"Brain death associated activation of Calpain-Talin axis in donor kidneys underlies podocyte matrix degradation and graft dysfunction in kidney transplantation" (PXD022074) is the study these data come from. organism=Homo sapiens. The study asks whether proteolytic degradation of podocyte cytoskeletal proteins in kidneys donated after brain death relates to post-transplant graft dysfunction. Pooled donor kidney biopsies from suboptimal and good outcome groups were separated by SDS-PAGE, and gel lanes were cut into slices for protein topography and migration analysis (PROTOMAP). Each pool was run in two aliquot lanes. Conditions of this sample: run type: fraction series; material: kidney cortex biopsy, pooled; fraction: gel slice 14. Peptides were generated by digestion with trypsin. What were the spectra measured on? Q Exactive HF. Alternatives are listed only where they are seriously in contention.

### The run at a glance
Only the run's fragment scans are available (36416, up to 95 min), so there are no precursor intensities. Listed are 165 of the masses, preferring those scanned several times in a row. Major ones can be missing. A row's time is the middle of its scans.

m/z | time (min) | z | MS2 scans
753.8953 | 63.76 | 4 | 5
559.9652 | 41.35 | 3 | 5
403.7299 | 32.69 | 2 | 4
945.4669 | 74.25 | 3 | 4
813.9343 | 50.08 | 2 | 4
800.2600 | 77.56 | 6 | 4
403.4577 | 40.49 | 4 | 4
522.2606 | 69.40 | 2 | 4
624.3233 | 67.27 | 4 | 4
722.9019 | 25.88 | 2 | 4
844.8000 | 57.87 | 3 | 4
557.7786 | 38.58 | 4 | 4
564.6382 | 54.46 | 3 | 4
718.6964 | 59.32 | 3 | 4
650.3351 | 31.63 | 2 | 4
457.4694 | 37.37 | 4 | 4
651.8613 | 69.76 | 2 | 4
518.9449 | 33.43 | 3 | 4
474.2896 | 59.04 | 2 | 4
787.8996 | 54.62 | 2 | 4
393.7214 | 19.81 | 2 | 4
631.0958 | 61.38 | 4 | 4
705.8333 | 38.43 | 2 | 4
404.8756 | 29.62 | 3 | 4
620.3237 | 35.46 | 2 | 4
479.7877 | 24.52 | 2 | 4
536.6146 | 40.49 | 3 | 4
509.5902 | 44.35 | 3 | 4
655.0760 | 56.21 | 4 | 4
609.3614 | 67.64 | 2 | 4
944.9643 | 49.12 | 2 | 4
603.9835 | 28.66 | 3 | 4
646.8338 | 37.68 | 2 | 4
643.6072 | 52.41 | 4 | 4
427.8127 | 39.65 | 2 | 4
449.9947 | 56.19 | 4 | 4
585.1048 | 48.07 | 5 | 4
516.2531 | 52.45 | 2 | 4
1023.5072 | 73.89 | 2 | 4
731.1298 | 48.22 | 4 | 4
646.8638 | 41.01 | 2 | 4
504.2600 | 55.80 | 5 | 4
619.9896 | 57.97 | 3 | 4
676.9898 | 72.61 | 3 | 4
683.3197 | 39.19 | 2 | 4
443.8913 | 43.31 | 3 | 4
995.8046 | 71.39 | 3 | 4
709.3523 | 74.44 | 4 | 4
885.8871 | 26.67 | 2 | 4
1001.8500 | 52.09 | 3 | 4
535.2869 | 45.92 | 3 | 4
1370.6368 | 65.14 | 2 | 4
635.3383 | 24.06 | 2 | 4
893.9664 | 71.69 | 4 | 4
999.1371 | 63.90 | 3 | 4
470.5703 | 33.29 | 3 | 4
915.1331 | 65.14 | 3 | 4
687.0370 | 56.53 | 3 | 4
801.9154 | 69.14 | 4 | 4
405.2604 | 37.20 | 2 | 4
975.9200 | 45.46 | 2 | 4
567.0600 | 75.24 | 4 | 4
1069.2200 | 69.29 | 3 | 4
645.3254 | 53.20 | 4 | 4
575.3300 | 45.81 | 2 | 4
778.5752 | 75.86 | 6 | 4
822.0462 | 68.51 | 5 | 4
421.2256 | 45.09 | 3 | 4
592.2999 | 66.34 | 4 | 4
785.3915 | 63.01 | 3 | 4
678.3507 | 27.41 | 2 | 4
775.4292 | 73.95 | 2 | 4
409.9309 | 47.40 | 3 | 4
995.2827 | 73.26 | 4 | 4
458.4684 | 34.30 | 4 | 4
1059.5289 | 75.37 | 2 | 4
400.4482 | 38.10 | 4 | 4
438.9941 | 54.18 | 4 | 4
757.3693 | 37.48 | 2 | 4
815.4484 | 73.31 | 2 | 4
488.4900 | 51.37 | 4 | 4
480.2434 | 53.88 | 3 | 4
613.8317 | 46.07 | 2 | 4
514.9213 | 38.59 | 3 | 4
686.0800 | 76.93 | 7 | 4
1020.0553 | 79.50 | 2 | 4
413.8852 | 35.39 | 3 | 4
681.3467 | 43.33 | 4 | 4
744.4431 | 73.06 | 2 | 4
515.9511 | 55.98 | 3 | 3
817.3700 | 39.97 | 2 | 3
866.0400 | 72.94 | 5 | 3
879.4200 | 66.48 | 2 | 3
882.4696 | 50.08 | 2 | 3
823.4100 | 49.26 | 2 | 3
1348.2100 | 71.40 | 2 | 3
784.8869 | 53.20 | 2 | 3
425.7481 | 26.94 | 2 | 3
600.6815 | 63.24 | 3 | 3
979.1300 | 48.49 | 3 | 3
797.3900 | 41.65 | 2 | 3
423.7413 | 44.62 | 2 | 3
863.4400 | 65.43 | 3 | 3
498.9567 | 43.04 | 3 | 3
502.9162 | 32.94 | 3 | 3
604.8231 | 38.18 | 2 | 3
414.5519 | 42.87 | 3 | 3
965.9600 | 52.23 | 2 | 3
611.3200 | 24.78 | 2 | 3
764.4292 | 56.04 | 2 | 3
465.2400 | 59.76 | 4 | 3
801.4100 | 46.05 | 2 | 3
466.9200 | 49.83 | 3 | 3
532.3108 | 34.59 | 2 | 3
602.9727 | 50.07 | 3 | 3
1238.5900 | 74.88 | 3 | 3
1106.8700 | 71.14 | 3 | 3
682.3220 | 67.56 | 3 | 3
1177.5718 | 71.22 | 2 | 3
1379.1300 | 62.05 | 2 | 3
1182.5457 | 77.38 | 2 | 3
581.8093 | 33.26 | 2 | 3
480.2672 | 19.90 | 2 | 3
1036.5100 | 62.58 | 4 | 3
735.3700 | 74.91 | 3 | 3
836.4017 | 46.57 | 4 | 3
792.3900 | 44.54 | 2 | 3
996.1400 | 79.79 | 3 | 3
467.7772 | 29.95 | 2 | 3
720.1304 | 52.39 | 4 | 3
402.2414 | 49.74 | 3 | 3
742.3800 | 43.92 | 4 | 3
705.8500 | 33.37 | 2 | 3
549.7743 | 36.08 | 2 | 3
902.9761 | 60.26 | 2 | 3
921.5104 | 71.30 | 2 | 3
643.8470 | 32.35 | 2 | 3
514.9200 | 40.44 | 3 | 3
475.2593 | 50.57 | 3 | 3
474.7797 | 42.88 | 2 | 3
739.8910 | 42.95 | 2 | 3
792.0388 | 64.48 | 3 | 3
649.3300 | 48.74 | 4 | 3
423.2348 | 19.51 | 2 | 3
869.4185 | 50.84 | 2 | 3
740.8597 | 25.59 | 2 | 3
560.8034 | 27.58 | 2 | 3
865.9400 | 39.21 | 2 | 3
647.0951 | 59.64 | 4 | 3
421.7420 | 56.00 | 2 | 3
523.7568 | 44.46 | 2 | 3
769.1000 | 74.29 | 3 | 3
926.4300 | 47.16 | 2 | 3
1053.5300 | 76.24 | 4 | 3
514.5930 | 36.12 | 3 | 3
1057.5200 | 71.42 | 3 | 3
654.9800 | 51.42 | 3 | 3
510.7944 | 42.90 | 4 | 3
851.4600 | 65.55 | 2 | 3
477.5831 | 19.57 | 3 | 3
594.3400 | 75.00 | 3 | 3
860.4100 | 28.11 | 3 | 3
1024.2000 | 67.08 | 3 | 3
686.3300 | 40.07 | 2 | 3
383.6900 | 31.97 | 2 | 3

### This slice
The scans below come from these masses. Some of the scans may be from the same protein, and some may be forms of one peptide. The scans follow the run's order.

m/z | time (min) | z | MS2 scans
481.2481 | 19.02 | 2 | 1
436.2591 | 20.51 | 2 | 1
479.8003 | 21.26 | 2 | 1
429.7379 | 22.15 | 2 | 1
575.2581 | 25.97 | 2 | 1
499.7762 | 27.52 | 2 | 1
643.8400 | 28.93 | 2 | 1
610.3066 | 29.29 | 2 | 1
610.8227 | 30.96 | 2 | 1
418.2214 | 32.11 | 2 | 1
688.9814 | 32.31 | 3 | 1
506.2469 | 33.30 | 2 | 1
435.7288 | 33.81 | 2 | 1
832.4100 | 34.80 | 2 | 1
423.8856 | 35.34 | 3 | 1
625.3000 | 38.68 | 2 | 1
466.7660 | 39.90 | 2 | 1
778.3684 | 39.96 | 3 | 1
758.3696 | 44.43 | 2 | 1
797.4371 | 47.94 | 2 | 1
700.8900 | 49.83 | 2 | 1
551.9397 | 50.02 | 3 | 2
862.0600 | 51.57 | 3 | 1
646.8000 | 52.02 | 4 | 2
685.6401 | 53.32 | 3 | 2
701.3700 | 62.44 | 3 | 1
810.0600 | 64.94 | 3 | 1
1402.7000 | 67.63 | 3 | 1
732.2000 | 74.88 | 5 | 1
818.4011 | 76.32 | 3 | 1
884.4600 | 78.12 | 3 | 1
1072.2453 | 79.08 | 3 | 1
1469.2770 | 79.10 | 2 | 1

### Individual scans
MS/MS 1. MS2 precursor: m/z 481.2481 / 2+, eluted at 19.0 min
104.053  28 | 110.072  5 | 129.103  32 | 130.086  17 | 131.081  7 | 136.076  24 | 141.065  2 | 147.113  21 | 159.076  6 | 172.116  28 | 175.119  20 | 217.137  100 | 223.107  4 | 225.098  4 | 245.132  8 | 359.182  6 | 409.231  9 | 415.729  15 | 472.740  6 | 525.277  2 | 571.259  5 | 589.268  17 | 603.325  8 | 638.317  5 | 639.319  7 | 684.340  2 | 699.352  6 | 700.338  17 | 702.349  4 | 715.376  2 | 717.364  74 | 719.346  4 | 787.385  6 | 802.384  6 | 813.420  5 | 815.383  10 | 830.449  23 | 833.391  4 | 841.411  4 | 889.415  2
Explained peaks:
147.113	y1 +K
603.325	y5
717.364	y6 +N
359.182	y6^2+
830.449	y7 +I
415.729	y7^2+
245.132	b2 +MI
815.383	b7
129.103	y1-18
130.086	y1-17
699.352	y6-18
700.338	y6-17
813.420	y7-17
217.137	a2
787.385	a7
104.053	M immonium
Best candidate: MINNRGEK
P(correct): 98%
Not ruled out: none
From: CCA tRNA nucleotidyltransferase 1, mitochondrial (TRNT1, Q96Q11)

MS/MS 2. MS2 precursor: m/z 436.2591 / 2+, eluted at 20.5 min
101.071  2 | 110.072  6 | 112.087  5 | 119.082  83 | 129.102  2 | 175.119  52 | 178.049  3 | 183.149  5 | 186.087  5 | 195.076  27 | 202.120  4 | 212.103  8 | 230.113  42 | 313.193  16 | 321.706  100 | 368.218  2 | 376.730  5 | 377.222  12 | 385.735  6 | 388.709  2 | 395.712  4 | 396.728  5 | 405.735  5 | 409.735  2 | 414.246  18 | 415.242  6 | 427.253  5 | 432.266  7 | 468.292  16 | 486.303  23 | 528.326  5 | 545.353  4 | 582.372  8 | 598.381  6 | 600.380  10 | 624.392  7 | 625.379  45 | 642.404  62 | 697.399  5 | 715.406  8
Explained peaks:
175.119	y1 +R
432.266	y3 +TR
545.353	y4 +L
642.404	y5 +P
321.706	y5^2+
385.735	y6^2+ +Q
230.113	b2 +TQ
697.399	b6
415.242	y3-17
528.326	y4-17
624.392	y5-18
625.379	y5-17
313.193	y5-17^2+
376.730	y6-18^2+
377.222	y6-17^2+
212.103	b2-18
202.120	a2
427.253	p-18^2+
468.292	int PLTR
101.071	Q immonium
112.087	R-17 immonium
Best candidate: TQPLTRR
P(correct): 99%
Not ruled out: none
From: Tetratricopeptide repeat protein 38 (TTC38, Q5R3I4)

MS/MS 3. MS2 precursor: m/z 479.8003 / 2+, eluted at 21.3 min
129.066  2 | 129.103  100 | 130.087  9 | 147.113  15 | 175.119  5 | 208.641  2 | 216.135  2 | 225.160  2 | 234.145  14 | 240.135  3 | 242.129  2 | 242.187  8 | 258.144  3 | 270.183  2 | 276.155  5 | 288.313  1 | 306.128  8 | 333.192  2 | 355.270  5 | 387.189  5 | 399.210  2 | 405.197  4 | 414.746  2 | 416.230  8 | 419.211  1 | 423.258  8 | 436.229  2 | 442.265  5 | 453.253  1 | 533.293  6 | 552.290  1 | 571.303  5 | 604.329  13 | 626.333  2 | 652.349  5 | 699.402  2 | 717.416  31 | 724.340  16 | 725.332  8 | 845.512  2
Explained peaks:
147.113	y1 +K
276.155	y2 +E
405.197	y3 +E
533.293	y4 +K
604.329	y5 +A
717.416	y6 +I
845.512	y7 +K
423.258	y7^2+
242.187	b2 +LK
355.270	b3 +I
129.103	y1-18
130.087	y1-17
258.144	y2-18
387.189	y3-18
699.402	y6-18
414.746	y7-17^2+
225.160	b2-17
442.265	int IAKE
Best candidate: LKIAKEEK
P(correct): 99%
Not ruled out: none
From: CCA tRNA nucleotidyltransferase 1, mitochondrial (TRNT1, Q96Q11)

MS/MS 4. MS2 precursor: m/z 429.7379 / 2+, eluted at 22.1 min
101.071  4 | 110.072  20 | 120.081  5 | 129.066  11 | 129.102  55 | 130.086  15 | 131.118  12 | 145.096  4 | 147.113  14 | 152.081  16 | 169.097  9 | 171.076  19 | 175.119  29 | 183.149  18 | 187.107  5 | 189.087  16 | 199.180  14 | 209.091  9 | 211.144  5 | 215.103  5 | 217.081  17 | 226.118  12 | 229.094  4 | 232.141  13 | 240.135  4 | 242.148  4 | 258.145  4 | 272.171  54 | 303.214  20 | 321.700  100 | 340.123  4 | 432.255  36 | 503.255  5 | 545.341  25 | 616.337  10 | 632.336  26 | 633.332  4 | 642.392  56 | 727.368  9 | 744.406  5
Explained peaks:
175.119	y1 +R
303.214	y2 +K
432.255	y3 +E
545.341	y4 +L
642.392	y5 +P
321.700	y5^2+
217.081	b2 +TD
189.087	a2
183.149	int PL-28
211.144	int PL
240.135	int EK-18
258.145	int EK
Best candidate: TDPLEKR
P(correct): 99%
Not ruled out: none
From: Zinc finger protein ubi-d4 (DPF2, Q92785)

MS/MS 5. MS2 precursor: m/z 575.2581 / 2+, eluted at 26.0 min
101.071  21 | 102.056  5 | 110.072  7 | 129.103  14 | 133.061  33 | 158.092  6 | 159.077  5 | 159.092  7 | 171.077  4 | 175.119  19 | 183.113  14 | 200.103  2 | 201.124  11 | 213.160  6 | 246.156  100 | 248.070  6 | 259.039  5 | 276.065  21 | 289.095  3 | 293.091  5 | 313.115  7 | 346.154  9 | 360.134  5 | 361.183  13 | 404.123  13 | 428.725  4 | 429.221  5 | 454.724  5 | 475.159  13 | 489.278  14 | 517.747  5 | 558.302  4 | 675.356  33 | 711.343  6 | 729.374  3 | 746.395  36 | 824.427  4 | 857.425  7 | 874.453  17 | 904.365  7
Explained peaks:
175.119	y1 +R
246.156	y2 +A
361.183	y3 +D
489.278	y4 +K
675.356	y5 +W
746.395	y6 +A
874.453	y7 +Q
517.747	y8^2+ +C[+57.0215]
276.065	b2 +DC[+57.0215]
404.123	b3 +Q
475.159	b4 +A
904.365	b7 +WKD
158.092	y1-17
729.374	y6-17
857.425	y7-17
428.725	y7-18^2+
429.221	y7-17^2+
248.070	a2
200.103	int QA
289.095	int C[+57.0215]Q
360.134	int C[+57.0215]QA
101.071	Q immonium
159.092	W immonium
Best candidate: DC[+57.0215]QAWKDAR
P(correct): 99%
Not ruled out: none
From: Tetratricopeptide repeat protein 38 (TTC38, Q5R3I4)

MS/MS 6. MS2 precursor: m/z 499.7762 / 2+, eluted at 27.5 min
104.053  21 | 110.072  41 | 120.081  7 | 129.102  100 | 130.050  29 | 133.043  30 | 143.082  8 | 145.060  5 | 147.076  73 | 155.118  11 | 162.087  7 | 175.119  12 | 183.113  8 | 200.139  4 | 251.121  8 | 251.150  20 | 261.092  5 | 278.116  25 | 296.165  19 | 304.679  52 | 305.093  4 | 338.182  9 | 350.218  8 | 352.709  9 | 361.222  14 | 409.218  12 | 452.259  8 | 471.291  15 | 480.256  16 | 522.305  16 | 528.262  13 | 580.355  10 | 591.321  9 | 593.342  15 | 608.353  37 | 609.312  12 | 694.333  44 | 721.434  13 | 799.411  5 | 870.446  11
Explained peaks:
147.076	y1 +Q
278.116	y2 +M
528.262	y4 +HL
799.411	y7 +ATV
870.446	y8 +A
200.139	b2 +KA
471.291	b5 +ATV
608.353	b6 +H
304.679	b6^2+
721.434	b7 +L
361.222	b7^2+
130.050	y1-17
261.092	y2-17
183.113	b2-17
591.321	b6-17
296.165	b6-17^2+
352.709	b7-17^2+
580.355	a6
143.082	int AA
251.150	int HL
338.182	int TVH
350.218	int VHL
409.218	int ATVH
104.053	M immonium
110.072	H immonium
Best candidate: KAATVHLMQ
P(correct): 99%
Not ruled out: none
From: Tetratricopeptide repeat protein 38 (TTC38, Q5R3I4)

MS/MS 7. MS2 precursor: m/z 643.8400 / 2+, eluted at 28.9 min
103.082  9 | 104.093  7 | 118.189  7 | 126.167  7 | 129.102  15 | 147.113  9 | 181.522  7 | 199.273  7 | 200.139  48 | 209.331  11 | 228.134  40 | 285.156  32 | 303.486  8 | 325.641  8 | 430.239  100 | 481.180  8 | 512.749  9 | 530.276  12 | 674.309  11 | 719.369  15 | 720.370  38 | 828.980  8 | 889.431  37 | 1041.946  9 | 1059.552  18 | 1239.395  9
Explained peaks:
430.239	y4
674.309	y6 +ED
889.431	y8 +SK
1059.552	y10 +GL
530.276	y10^2+
228.134	b2 +NL
285.156	b3 +G
200.139	a2
Best candidate: NLGLSKEDPASR
P(correct): 90%
Not ruled out: none
From: Endosome-associated-trafficking regulator 1 (ENTR1, Q96C92)

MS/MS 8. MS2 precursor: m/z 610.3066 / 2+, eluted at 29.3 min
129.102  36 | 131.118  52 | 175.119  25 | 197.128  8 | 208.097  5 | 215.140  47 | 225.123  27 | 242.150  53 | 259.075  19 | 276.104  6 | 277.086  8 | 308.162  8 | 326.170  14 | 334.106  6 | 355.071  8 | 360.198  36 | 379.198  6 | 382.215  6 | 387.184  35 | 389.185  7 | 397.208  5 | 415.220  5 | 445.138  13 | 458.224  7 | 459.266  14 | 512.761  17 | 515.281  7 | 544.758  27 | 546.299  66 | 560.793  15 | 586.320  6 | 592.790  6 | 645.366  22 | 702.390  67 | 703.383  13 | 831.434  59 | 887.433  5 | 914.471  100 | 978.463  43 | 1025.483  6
Explained peaks:
175.119	y1 +R
360.198	y3 +GQ
459.266	y4 +V
546.299	y5 +S
645.366	y6 +V
702.390	y7 +G
831.434	y8 +E
978.463	y9 +M[+15.9949]
242.150	b2 +LQ
389.185	b3 +M[+15.9949]
914.471	y9-64
544.758	y10-18^2+
225.123	b2-17
259.075	int M[+15.9949]E-18
276.104	int QM[+15.9949]
277.086	int M[+15.9949]E
334.106	int M[+15.9949]EG
Best candidate: LQM[+15.9949]EGVSVGQR
P(correct): 99%
Not ruled out: none
From: Tetratricopeptide repeat protein 38 (TTC38, Q5R3I4)

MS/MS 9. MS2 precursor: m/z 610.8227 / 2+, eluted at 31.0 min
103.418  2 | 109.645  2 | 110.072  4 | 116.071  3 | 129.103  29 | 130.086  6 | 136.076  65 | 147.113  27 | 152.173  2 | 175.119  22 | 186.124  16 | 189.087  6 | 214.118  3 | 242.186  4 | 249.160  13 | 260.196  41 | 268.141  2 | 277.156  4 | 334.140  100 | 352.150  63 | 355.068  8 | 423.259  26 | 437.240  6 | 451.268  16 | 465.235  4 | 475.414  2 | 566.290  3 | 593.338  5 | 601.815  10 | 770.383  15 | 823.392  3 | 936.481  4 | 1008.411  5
Explained peaks:
175.119	y1 +R
451.268	y3 +YL
566.290	y4 +D
823.392	y6 +QE
936.481	y7 +I
770.383	b6
268.141	b2-17
601.815	p-18^2+
136.076	Y immonium
Best candidate: QRIQEDYLR
P(correct): 99%
Not ruled out: none
From: CCA tRNA nucleotidyltransferase 1, mitochondrial (TRNT1, Q96Q11)

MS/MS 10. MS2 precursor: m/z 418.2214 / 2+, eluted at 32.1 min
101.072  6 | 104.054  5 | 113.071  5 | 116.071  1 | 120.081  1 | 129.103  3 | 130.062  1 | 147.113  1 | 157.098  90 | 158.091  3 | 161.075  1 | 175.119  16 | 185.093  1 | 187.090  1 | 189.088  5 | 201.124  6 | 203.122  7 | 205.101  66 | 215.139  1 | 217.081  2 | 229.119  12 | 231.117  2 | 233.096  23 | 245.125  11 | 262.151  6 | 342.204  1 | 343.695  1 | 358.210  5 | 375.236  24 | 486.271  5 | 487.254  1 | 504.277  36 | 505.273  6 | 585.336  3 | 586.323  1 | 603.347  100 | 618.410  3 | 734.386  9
Explained peaks:
175.119	y1 +R
262.151	y2 +S
375.236	y3 +I
504.277	y4 +E
603.347	y5 +V
734.386	y6 +M
233.096	b2 +TM
158.091	y1-17
245.125	y2-17
358.210	y3-17
486.271	y4-18
487.254	y4-17
585.336	y5-18
586.323	y5-17
205.101	a2
201.124	int IS
203.122	int MV-28
229.119	int VE
231.117	int MV
342.204	int VEI
104.054	M immonium
Best candidate: TMVEISR
P(correct): 99%
Not ruled out: none
From: Tetratricopeptide repeat protein 38 (TTC38, Q5R3I4)

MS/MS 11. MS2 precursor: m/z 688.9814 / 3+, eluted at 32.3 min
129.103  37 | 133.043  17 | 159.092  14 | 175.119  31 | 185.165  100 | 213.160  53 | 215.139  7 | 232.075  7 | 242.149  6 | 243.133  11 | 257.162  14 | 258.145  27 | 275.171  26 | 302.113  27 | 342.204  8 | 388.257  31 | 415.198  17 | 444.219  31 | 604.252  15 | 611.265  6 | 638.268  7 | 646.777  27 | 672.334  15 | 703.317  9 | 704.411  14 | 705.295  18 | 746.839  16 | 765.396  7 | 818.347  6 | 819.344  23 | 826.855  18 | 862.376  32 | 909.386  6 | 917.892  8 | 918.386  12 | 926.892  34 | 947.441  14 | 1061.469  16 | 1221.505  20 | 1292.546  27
Explained peaks:
175.119	y1 +R
444.219	y4 +PGD
604.252	y5 +C[+57.0215]
705.295	y6 +T
819.344	y7 +N
947.441	y8 +K
1061.469	y9 +N
1221.505	y10 +C[+57.0215]
611.265	y10^2+
1292.546	y11 +A
646.777	y11^2+
703.317	y12^2+ +I
746.839	y13^2+ +S
826.855	y14^2+ +C[+57.0215]
862.376	y15^2+ +A
926.892	y16^2+ +E
213.160	b2 +VL
342.204	b3 +E
638.268	y11-17^2+
818.347	y14-17^2+
917.892	y16-18^2+
918.386	y16-17^2+
185.165	a2
215.139	int LE-28
232.075	int AC[+57.0215]
243.133	int LE
133.043	C(cam) immonium
Best candidate: VLEAC[+57.0215]SIAC[+57.0215]NKNTC[+57.0215]PGDR
P(correct): 99%
Not ruled out: none
From: Serine hydroxymethyltransferase, cytosolic (SHMT1, P34896)

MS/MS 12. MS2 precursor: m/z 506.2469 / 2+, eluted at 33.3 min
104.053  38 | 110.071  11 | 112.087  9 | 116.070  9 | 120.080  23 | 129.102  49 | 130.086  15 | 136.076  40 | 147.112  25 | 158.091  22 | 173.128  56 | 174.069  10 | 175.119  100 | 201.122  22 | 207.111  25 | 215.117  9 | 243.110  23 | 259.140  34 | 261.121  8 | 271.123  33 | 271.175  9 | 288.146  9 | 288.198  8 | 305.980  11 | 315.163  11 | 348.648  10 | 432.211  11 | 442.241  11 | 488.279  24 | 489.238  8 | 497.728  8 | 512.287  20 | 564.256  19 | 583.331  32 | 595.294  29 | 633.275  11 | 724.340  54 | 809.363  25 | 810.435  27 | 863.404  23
Explained peaks:
175.119	y1 +R
288.198	y2 +I
595.294	y4 +FC[+57.0215]
724.340	y5 +E
288.146	b2 +MR
564.256	b4 +EF
158.091	y1-17
271.175	y2-17
863.404	y6-17
432.211	y6-17^2+
271.123	b2-17
497.728	p-17^2+
104.053	M immonium
112.087	R-17 immonium
120.080	F immonium
Best candidate: MREFC[+57.0215]IR
P(correct): 99%
Not ruled out: none
From: Bleomycin hydrolase (BLMH, Q13867)

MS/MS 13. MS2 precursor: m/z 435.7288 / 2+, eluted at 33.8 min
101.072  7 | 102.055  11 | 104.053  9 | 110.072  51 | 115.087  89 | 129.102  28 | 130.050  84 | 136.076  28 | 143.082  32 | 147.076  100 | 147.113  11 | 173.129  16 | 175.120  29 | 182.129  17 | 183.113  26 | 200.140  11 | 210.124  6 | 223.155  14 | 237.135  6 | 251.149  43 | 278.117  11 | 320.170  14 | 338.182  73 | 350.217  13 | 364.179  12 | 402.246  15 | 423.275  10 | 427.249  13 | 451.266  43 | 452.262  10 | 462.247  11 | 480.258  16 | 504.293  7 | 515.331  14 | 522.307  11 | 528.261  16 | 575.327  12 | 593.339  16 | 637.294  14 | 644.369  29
Compared with scan 6, this peptide measures about 128.09 Da lighter. The peaks in common include that scan's y1, y2 and y4. Shifted by that mass: that scan's b6 to 480.258 (b5 here), b7 to 593.339 (b6 here).
Explained peaks:
147.076	y1 +Q
278.117	y2 +M
528.261	y4 +HL
143.082	b2 +AA
480.258	b5 +TVH
593.339	b6 +L
130.050	y1-17
462.247	b5-18
575.327	b6-18
115.087	a2
452.262	a5
223.155	int HL-28
237.135	int VH
251.149	int HL
320.170	int TVH-18
338.182	int TVH
350.217	int VHL
451.266	int TVHL
101.072	Q immonium
104.053	M immonium
110.072	H immonium
Best candidate: AATVHLMQ
P(correct): 99%
Not ruled out: none
From: Tetratricopeptide repeat protein 38 (TTC38, Q5R3I4)

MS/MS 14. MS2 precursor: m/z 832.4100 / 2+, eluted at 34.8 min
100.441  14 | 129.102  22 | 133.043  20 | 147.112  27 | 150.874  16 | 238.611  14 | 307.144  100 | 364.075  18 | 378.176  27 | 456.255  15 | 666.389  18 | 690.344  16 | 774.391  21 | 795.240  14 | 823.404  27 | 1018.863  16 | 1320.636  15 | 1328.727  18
Explained peaks:
147.112	y1 +K
307.144	y2 +C[+57.0215]
378.176	y3 +A
1320.636	y12
774.391	y14^2+ +AR
456.255	b4
666.389	b6 +PL
129.102	y1-18
133.043	C(cam) immonium
Best candidate: DARLPLSTTSNEAC[+57.0215]K with an M+1 precursor
P(correct): 99%
Not ruled out: none
From: Tetratricopeptide repeat protein 38 (TTC38, Q5R3I4)

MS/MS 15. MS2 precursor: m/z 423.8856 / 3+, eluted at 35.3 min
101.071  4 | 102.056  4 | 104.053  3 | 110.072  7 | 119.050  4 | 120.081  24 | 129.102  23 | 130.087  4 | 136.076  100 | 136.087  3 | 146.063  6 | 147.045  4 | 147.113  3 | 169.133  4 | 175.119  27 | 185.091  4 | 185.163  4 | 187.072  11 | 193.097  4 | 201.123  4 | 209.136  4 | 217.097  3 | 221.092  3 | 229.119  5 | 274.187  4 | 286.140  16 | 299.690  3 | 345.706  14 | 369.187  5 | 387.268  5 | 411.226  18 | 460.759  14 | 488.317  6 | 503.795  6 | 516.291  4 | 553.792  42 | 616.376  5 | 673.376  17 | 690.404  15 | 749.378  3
Explained peaks:
175.119	y1 +R
690.404	y5
345.706	y5^2+
411.226	y6^2+ +M
460.759	y7^2+ +V
553.792	y9^2+ +GE
221.092	b2 +YG
673.376	y5-17
193.097	a2
187.072	int GE
201.123	int EV-28
229.119	int EV
286.140	int GEV
516.291	int PVYR
102.056	E immonium
104.053	M immonium
136.076	Y immonium
Best candidate: YGEVMPVYRR
P(correct): 99%
Not ruled out: none
From: Protein TMED8 (TMED8, Q6PL24)

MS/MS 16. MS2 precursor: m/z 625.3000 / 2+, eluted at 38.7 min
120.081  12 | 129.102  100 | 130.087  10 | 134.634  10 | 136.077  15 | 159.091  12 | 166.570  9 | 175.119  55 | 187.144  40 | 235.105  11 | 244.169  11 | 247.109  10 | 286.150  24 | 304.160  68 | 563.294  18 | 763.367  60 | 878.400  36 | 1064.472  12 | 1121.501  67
Explained peaks:
175.119	y1 +R
563.294	y5
763.367	y7 +AE
878.400	y8 +D
1064.472	y9 +W
1121.501	y10 +G
120.081	F immonium
159.091	W immonium
Best candidate: KGWDAEGSPFR
P(correct): 99%
Not ruled out: none
From: NudC domain-containing protein 3 (NUDCD3, Q8IVD9)

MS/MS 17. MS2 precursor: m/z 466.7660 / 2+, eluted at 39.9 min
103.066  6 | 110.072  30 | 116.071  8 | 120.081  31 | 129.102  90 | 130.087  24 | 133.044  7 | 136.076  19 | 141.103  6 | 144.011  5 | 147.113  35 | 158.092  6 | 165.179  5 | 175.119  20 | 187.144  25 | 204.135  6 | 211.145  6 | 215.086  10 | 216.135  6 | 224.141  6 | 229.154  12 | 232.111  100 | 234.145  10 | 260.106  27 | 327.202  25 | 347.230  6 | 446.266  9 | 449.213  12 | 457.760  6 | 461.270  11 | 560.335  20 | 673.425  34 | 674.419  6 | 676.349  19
Explained peaks:
147.113	y1 +K
234.145	y2 +S
347.230	y3 +L
461.270	y4 +N
560.335	y5 +V
673.425	y6 +L
260.106	b2 +C[+57.0215]V
129.102	y1-18
130.087	y1-17
216.135	y2-18
133.044	a1
232.111	a2
457.760	p-18^2+
327.202	int LVN
Best candidate: C[+57.0215]VLVNLSK
P(correct): 99%
Not ruled out: none
From: NudC domain-containing protein 3 (NUDCD3, Q8IVD9)

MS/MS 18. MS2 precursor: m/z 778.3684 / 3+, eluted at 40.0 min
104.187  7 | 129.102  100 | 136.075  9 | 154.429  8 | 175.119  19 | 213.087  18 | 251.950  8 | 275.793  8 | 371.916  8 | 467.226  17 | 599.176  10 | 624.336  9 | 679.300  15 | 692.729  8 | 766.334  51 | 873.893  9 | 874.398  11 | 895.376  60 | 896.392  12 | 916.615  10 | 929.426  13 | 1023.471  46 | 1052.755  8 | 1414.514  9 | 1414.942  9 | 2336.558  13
Explained peaks:
175.119	y1 +R
467.226	y3 +YE
679.300	y5 +PD
766.334	y6 +S
895.376	y7 +E
1023.471	y8 +K
873.893	y14^2+
929.426	y15-18^2+
213.087	b2-18
136.075	Y immonium
874.398	y14^2+ isotope
Best candidate: ETVKEFYGENIKESPDYER
P(correct): 90%
Not ruled out: none
From: Aldehyde dehydrogenase family 3 member A2 (ALDH3A2, P51648)

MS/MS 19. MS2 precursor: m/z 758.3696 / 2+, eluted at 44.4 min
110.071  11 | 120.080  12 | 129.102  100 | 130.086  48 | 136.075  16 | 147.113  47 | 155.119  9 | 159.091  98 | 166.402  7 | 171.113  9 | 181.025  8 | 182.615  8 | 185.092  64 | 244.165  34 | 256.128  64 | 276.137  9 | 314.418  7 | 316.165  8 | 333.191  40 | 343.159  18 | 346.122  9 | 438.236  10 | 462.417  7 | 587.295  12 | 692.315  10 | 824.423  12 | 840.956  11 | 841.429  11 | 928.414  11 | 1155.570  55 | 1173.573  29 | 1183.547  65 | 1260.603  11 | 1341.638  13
Explained peaks:
147.113	y1 +K
333.191	y2 +W
692.315	y5 +C[+57.0215]QA
1173.573	y9
587.295	y9^2+
1260.603	y10 +S
185.092	b2 +[+42.0106]-AA
256.128	b3 +A
343.159	b4 +S
824.423	b8
1183.547	b11 +C[+57.0215]QA
129.102	y1-18
130.086	y1-17
316.165	y2-17
1155.570	y9-18
159.091	W immonium
Best candidate: [+42.0106]-AAASPLRDC[+57.0215]QAWK
P(correct): 99%
Not ruled out: none
From: Tetratricopeptide repeat protein 38 (TTC38, Q5R3I4)

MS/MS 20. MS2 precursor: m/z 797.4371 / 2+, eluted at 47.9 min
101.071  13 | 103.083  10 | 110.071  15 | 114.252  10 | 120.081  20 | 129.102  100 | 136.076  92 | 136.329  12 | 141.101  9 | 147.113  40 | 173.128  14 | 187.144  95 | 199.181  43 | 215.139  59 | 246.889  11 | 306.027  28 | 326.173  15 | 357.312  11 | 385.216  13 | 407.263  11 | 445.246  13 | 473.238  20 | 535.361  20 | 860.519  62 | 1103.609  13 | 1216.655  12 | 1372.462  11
Explained peaks:
147.113	y1 +K
535.361	y4 +FLK
860.519	y7 +PID
215.139	b2 +TL
129.102	y1-18
187.144	a2
326.173	int PID
473.238	int PIDF
101.071	Q immonium
120.081	F immonium
136.076	Y immonium
Best candidate: TLYNNQPIDFLKK
P(correct): 90%
Not ruled out: none
From: Bleomycin hydrolase (BLMH, Q13867)

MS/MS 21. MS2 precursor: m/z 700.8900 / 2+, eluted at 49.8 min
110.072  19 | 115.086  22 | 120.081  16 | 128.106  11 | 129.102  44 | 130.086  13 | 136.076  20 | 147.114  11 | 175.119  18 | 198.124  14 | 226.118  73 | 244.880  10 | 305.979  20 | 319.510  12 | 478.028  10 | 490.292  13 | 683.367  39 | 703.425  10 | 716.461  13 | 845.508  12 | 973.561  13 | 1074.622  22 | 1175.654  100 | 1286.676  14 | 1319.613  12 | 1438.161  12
Explained peaks:
175.119	y1 +R
490.292	y4 +TTL
716.461	y6 +LL
845.508	y7 +E
973.561	y8 +Q
1074.622	y9 +T
1175.654	y10 +T
226.118	b2 +PQ
1286.676	y11-17
198.124	a2
Best candidate: PQTTQELLTTLR
P(correct): 99%
Not ruled out: none
From: Tetratricopeptide repeat protein 38 (TTC38, Q5R3I4)

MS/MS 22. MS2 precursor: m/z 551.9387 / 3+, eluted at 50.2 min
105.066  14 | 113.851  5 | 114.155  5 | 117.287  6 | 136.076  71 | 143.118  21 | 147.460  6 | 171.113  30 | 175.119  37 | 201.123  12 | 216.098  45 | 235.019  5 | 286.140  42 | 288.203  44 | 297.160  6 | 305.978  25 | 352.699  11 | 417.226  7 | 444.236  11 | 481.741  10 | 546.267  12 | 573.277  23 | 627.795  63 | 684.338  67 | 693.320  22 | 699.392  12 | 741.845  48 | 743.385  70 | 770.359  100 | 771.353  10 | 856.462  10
Explained peaks: none
Best candidate: no reliable match

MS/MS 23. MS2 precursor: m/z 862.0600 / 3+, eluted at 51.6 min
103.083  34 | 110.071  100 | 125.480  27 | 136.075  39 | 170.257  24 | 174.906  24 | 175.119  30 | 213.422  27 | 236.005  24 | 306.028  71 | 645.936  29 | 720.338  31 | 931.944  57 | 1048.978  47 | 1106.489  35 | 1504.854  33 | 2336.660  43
Explained peaks:
175.119	y1 +R
720.338	y12^2+
931.944	y15^2+ +FYL
1048.978	y17^2+ +AY
1106.489	y18^2+ +D
110.071	H immonium
136.075	Y immonium
Best candidate: FSHDAYFYLGYQEQMRDSVAR with an M+1 precursor
P(correct): 90%
Not ruled out: none
From: Tetratricopeptide repeat protein 38 (TTC38, Q5R3I4)

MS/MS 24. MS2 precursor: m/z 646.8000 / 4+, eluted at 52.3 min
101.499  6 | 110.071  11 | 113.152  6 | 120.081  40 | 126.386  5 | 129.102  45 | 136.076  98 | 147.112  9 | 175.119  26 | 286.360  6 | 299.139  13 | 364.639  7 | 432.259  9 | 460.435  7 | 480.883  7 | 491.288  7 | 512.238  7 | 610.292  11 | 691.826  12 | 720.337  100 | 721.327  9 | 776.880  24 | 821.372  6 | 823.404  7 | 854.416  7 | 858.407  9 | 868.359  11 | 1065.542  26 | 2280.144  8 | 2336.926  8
Explained peaks:
175.119	y1 +R
432.259	y4 +SVA
610.292	y10^2+
691.826	y11^2+ +Y
720.337	y12^2+ +G
776.880	y13^2+ +L
858.407	y14^2+ +Y
868.359	b7
110.071	H immonium
120.081	F immonium
136.076	Y immonium
Best candidate: FSHDAYFYLGYQEQMRDSVAR with an M+1 precursor
P(correct): 90%
Not ruled out: none
From: Tetratricopeptide repeat protein 38 (TTC38, Q5R3I4)

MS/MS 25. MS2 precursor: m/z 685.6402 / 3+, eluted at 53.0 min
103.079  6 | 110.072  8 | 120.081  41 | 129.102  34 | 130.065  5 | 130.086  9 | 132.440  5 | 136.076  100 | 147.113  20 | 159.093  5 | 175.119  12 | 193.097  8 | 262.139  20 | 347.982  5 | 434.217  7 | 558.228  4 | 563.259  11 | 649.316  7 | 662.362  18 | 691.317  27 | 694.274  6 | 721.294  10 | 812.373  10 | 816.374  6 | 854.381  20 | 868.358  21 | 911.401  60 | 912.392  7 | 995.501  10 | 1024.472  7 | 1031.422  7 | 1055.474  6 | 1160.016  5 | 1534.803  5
Explained peaks:
175.119	y1 +R
434.217	y3 +QM
563.259	y4 +E
691.317	y5 +Q
854.381	y6 +Y
911.401	y7 +G
558.228	b5
721.294	b6 +Y
868.358	b7 +F
1031.422	b8 +Y
110.072	H immonium
120.081	F immonium
136.076	Y immonium
Best candidate: FSHDAYFYLGYQEQMR
P(correct): 99%
Not ruled out: none
From: Tetratricopeptide repeat protein 38 (TTC38, Q5R3I4)

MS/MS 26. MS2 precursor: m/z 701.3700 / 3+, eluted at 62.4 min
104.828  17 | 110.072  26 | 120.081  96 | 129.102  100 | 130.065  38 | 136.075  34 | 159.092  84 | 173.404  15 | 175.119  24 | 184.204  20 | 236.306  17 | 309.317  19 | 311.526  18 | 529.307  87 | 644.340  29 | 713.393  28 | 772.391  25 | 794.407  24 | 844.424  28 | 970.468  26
Explained peaks:
175.119	y1 +R
529.307	y5
644.340	y6 +D
772.391	y7 +Q
713.393	b6
844.424	b7 +M
159.092	W immonium
Best candidate: SREVLQMWSVLQDGPISR with an M+1 precursor
P(correct): 90%
Not ruled out: none
From: KICSTOR complex protein kaptin (KPTN, Q9Y664)

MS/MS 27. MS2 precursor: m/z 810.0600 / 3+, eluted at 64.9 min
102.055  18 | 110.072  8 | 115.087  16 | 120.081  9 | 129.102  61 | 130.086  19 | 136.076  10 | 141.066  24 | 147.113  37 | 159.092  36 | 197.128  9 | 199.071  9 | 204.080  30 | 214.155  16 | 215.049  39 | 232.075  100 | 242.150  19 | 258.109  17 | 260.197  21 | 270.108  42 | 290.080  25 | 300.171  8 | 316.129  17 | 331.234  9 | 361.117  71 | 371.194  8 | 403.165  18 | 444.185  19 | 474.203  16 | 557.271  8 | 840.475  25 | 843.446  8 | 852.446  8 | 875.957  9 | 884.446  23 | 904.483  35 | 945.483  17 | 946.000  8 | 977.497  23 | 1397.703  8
Explained peaks:
147.113	y1 +K
260.197	y2 +L
331.234	y3 +A
904.483	y8
1397.703	y12
884.446	y15^2+ +EQI
977.497	y16^2+ +W
232.075	b2 +AC[+57.0215]
361.117	b3 +E
474.203	b4 +L
129.102	y1-18
130.086	y1-17
204.080	a2
214.155	int QI-28
242.150	int QI
258.109	int EQ
290.080	int C[+57.0215]E
300.171	int LW
316.129	int WE
371.194	int EQI
403.165	int C[+57.0215]EL
444.185	int WEQ
557.271	int LWEQ
102.055	E immonium
110.072	H immonium
159.092	W immonium
Best candidate: AC[+57.0215]ELWEQILQDHPTDM[+15.9949]LALK with an M+1 precursor
P(correct): 90%
Not ruled out: none
From: Tetratricopeptide repeat protein 38 (TTC38, Q5R3I4)

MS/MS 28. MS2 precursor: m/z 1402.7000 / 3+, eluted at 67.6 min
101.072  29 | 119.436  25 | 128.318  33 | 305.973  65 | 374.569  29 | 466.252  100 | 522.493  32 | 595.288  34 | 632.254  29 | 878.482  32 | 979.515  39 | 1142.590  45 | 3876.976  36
Explained peaks:
466.252	y4
595.288	y5 +E
878.482	y8 +ALV
979.515	y9 +T
1142.590	y10 +Y
101.072	Q immonium
Best candidate: ALQAYKLDPQC[+57.0215]WGVNVQPYSGSPANFAVYTALVEPHGR with an M+2 precursor
P(correct): 45%
Not ruled out: ALQAYKLDPQC[+57.0215]WGVN[+0.9840]VQPYSGSPANFAVYTALVEPHGR with an M+1 precursor 5%; ALQAYKLDPQC[+57.0215]WGVNVQPYSGSPAN[+0.9840]FAVYTALVEPHGR with an M+1 precursor 5%
From: Serine hydroxymethyltransferase, cytosolic (SHMT1, P34896), if the peptide is right

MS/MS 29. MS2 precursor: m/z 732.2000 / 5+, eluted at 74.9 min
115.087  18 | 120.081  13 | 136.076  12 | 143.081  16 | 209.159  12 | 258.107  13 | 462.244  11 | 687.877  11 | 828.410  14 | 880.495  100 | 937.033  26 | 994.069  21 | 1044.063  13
Explained peaks:
880.495	y17^2+
937.033	y18^2+ +I
143.081	b2 +AA
258.107	b3 +D
115.087	a2
120.081	F immonium
Best candidate: AADPTFVMGHAMATGLVLIGTGSSVKLDKELDLAVK with an M+1 precursor
P(correct): 60%
Not ruled out: none
From: Tetratricopeptide repeat protein 38 (TTC38, Q5R3I4), if the peptide is right

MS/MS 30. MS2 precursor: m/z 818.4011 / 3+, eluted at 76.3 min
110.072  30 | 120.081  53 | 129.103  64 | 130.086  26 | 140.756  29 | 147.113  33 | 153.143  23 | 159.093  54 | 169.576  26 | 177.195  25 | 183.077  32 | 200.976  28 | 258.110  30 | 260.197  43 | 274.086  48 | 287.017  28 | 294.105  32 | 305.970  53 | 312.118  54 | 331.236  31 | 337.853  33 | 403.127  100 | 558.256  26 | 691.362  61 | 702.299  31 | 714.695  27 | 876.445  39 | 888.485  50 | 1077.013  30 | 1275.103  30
Explained peaks:
147.113	y1 +K
260.197	y2 +L
331.236	y3 +A
888.485	y8
691.362	y12^2+
876.445	y15^2+ +EQI
274.086	b2 +[+42.0106]-AC[+57.0215]
403.127	b3 +E
702.299	b5 +LW
129.103	y1-18
130.086	y1-17
258.110	int EQ
558.256	int ELWE
110.072	H immonium
159.093	W immonium
Best candidate: [+42.0106]-AC[+57.0215]ELWEQILQDHPTDMLALK
P(correct): 40%
Not ruled out: none
From: Tetratricopeptide repeat protein 38 (TTC38, Q5R3I4), if the peptide is right

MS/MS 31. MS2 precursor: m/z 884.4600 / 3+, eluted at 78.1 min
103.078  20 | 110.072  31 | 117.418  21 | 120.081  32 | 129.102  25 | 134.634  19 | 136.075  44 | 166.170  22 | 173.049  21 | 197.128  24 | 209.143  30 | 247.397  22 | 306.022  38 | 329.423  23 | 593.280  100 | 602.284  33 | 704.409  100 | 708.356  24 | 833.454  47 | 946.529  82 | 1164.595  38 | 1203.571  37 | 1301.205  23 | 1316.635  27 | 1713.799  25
Explained peaks:
704.409	y6
833.454	y7 +E
946.529	y8 +L
1164.595	y10 +SM
1203.571	b10
602.284	b10^2+
1316.635	b11 +L
708.356	b12^2+ +V
593.280	b10-18^2+
136.075	Y immonium
Best candidate: DRPLQDEYSVLVASMLEPAVVYR with an M+1 precursor
P(correct): 90%
Not ruled out: none
From: KICSTOR complex protein kaptin (KPTN, Q9Y664)

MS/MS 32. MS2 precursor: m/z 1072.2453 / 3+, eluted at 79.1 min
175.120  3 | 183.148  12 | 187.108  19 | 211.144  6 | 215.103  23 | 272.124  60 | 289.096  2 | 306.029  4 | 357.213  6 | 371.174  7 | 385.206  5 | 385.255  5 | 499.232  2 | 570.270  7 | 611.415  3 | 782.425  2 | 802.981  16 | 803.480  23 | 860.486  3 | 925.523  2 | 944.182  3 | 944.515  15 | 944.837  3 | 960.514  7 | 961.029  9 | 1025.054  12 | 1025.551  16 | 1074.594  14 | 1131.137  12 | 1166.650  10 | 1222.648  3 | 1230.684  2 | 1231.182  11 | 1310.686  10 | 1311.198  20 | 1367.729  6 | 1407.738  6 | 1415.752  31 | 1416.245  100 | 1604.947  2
Explained peaks:
175.120	y1 +R
385.255	y3 +PI
611.415	y5 +LL
1604.947	y14
802.981	y14^2+
860.486	y15^2+ +D
960.514	y17^2+ +AE
1025.054	y18^2+ +E
1074.594	y19^2+ +V
1131.137	y20^2+ +L
1166.650	y21^2+ +A
1230.684	y22^2+ +Q
1310.686	y23^2+ +C[+57.0215]
215.103	b2 +DV
272.124	b3 +G
385.206	b4 +L
1415.752	b26^2+
187.108	a2
357.213	a4
183.148	int LP-28
211.144	int LP
289.096	int C[+57.0215]Q
371.174	int PLC[+57.0215]
499.232	int PLC[+57.0215]Q
570.270	int PLC[+57.0215]QA
803.480	y14^2+ isotope
1025.551	y18^2+ isotope
1311.198	y23^2+ isotope
1416.245	b26^2+ isotope
Best candidate: DVGLPLC[+57.0215]QALVEAEDGNPDRVLELLLPIR
P(correct): 99%
Not ruled out: none
From: Tetratricopeptide repeat protein 38 (TTC38, Q5R3I4)

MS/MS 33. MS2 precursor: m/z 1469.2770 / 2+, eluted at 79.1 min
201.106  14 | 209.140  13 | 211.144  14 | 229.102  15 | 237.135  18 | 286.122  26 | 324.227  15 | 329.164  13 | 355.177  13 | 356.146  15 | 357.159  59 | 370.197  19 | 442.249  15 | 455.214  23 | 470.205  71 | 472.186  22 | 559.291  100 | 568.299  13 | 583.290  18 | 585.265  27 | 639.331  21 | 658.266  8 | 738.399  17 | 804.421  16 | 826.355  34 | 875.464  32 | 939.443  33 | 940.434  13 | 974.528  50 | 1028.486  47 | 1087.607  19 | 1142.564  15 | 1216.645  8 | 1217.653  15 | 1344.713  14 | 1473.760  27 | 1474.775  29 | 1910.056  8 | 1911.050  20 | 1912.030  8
Explained peaks:
559.291	y6
1028.486	y10
237.135	b2 +HV
804.421	b7
875.464	b8 +A
974.528	b9 +V
1087.607	b10 +L
1216.645	b11 +E
1344.713	b12 +Q
1473.760	b13 +E
1910.056	b17
209.140	a2
286.122	int PMG
324.227	int PII
355.177	int PAW
356.146	int PEE
357.159	int PMGA
455.214	int VPEE
470.205	int PAWD
568.299	int PEEVL
639.331	int PEEVLA
1474.775	b13 isotope
Best candidate: HVPEEVLAVLEQEPIILPAWDPMGALA
P(correct): 90%
Not ruled out: none
From: Bleomycin hydrolase (BLMH, Q13867)

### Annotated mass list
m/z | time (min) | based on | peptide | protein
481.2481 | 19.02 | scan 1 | MINNRGEK | TRNT1
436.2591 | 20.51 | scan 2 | TQPLTRR | TTC38
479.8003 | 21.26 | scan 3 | LKIAKEEK | TRNT1
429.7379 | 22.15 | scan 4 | TDPLEKR | DPF2
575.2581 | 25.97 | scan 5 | DC[+57.0215]QAWKDAR | TTC38
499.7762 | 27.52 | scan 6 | KAATVHLMQ | TTC38
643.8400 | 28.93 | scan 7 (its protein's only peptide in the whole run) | NLGLSKEDPASR | ENTR1 (rests on one peptide)
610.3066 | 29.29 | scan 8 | LQM[+15.9949]EGVSVGQR | TTC38
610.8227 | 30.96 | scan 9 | QRIQEDYLR | TRNT1
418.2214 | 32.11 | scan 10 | TMVEISR | TTC38
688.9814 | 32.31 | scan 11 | VLEAC[+57.0215]SIAC[+57.0215]NKNTC[+57.0215]PGDR | SHMT1
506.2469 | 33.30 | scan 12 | MREFC[+57.0215]IR | BLMH
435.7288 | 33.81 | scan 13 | AATVHLMQ | TTC38
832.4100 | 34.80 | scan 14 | DARLPLSTTSNEAC[+57.0215]K with an M+1 precursor | TTC38
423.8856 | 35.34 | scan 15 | YGEVMPVYRR | TMED8
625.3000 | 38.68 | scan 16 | KGWDAEGSPFR | NUDCD3
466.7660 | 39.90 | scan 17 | C[+57.0215]VLVNLSK | NUDCD3
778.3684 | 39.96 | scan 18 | ETVKEFYGENIKESPDYER | ALDH3A2
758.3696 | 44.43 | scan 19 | [+42.0106]-AAASPLRDC[+57.0215]QAWK | TTC38
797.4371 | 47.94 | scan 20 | TLYNNQPIDFLKK | BLMH
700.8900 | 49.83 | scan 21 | PQTTQELLTTLR | TTC38
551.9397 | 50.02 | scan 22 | unknown | -
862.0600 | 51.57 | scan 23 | FSHDAYFYLGYQEQMRDSVAR with an M+1 precursor | TTC38
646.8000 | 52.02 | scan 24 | FSHDAYFYLGYQEQMRDSVAR with an M+1 precursor | TTC38
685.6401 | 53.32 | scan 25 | FSHDAYFYLGYQEQMR | TTC38
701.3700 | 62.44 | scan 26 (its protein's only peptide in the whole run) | SREVLQMWSVLQDGPISR with an M+1 precursor | KPTN (rests on one peptide)
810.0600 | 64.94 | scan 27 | AC[+57.0215]ELWEQILQDHPTDM[+15.9949]LALK with an M+1 precursor | TTC38
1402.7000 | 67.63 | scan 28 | ALQAYKLDPQC[+57.0215]WGVNVQPYSGSPANFAVYTALVEPHGR with an M+2 precursor (only a guess) | SHMT1, if the peptide is right
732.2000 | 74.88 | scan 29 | AADPTFVMGHAMATGLVLIGTGSSVKLDKELDLAVK with an M+1 precursor (uncertain) | TTC38, if the peptide is right
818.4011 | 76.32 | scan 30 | [+42.0106]-AC[+57.0215]ELWEQILQDHPTDMLALK (only a guess) | TTC38, if the peptide is right
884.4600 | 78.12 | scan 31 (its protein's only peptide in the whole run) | DRPLQDEYSVLVASMLEPAVVYR with an M+1 precursor | KPTN (rests on one peptide)
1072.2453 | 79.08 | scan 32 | DVGLPLC[+57.0215]QALVEAEDGNPDRVLELLLPIR | TTC38
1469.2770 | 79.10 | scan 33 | HVPEEVLAVLEQEPIILPAWDPMGALA | BLMH

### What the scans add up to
- Scans 1, 3 and 9: 3 peptides of CCA tRNA nucleotidyltransferase 1, mitochondrial (TRNT1, Q96Q11). These scans cover residues 100-107, 189-197 and 313-320 of its 434 residues.
- Scans 2, 5, 6, 8, 10, 13, 14, 19, 21, 23, 24, 25, 27 and 32: 13 peptides of Tetratricopeptide repeat protein 38 (TTC38, Q5R3I4). These scans cover residues 2-29, 95-108, 127-167, 302-312, 346-357, 374-402 and 461-469 of its 469 residues. Scans 29 and 30 may belong here too.
- Scans 12, 20 and 33: 3 peptides of Bleomycin hydrolase (BLMH, Q13867). These scans cover residues 185-191, 298-310 and 428-454 of its 455 residues.
- Scans 16 and 17: 2 peptides of NudC domain-containing protein 3 (NUDCD3, Q8IVD9). These scans cover residues 260-267 and 333-343 of its 361 residues.
- Scans 26 and 31: 2 peptides of KICSTOR complex protein kaptin (KPTN, Q9Y664). These scans cover residues 235-252 and 266-288 of its 436 residues.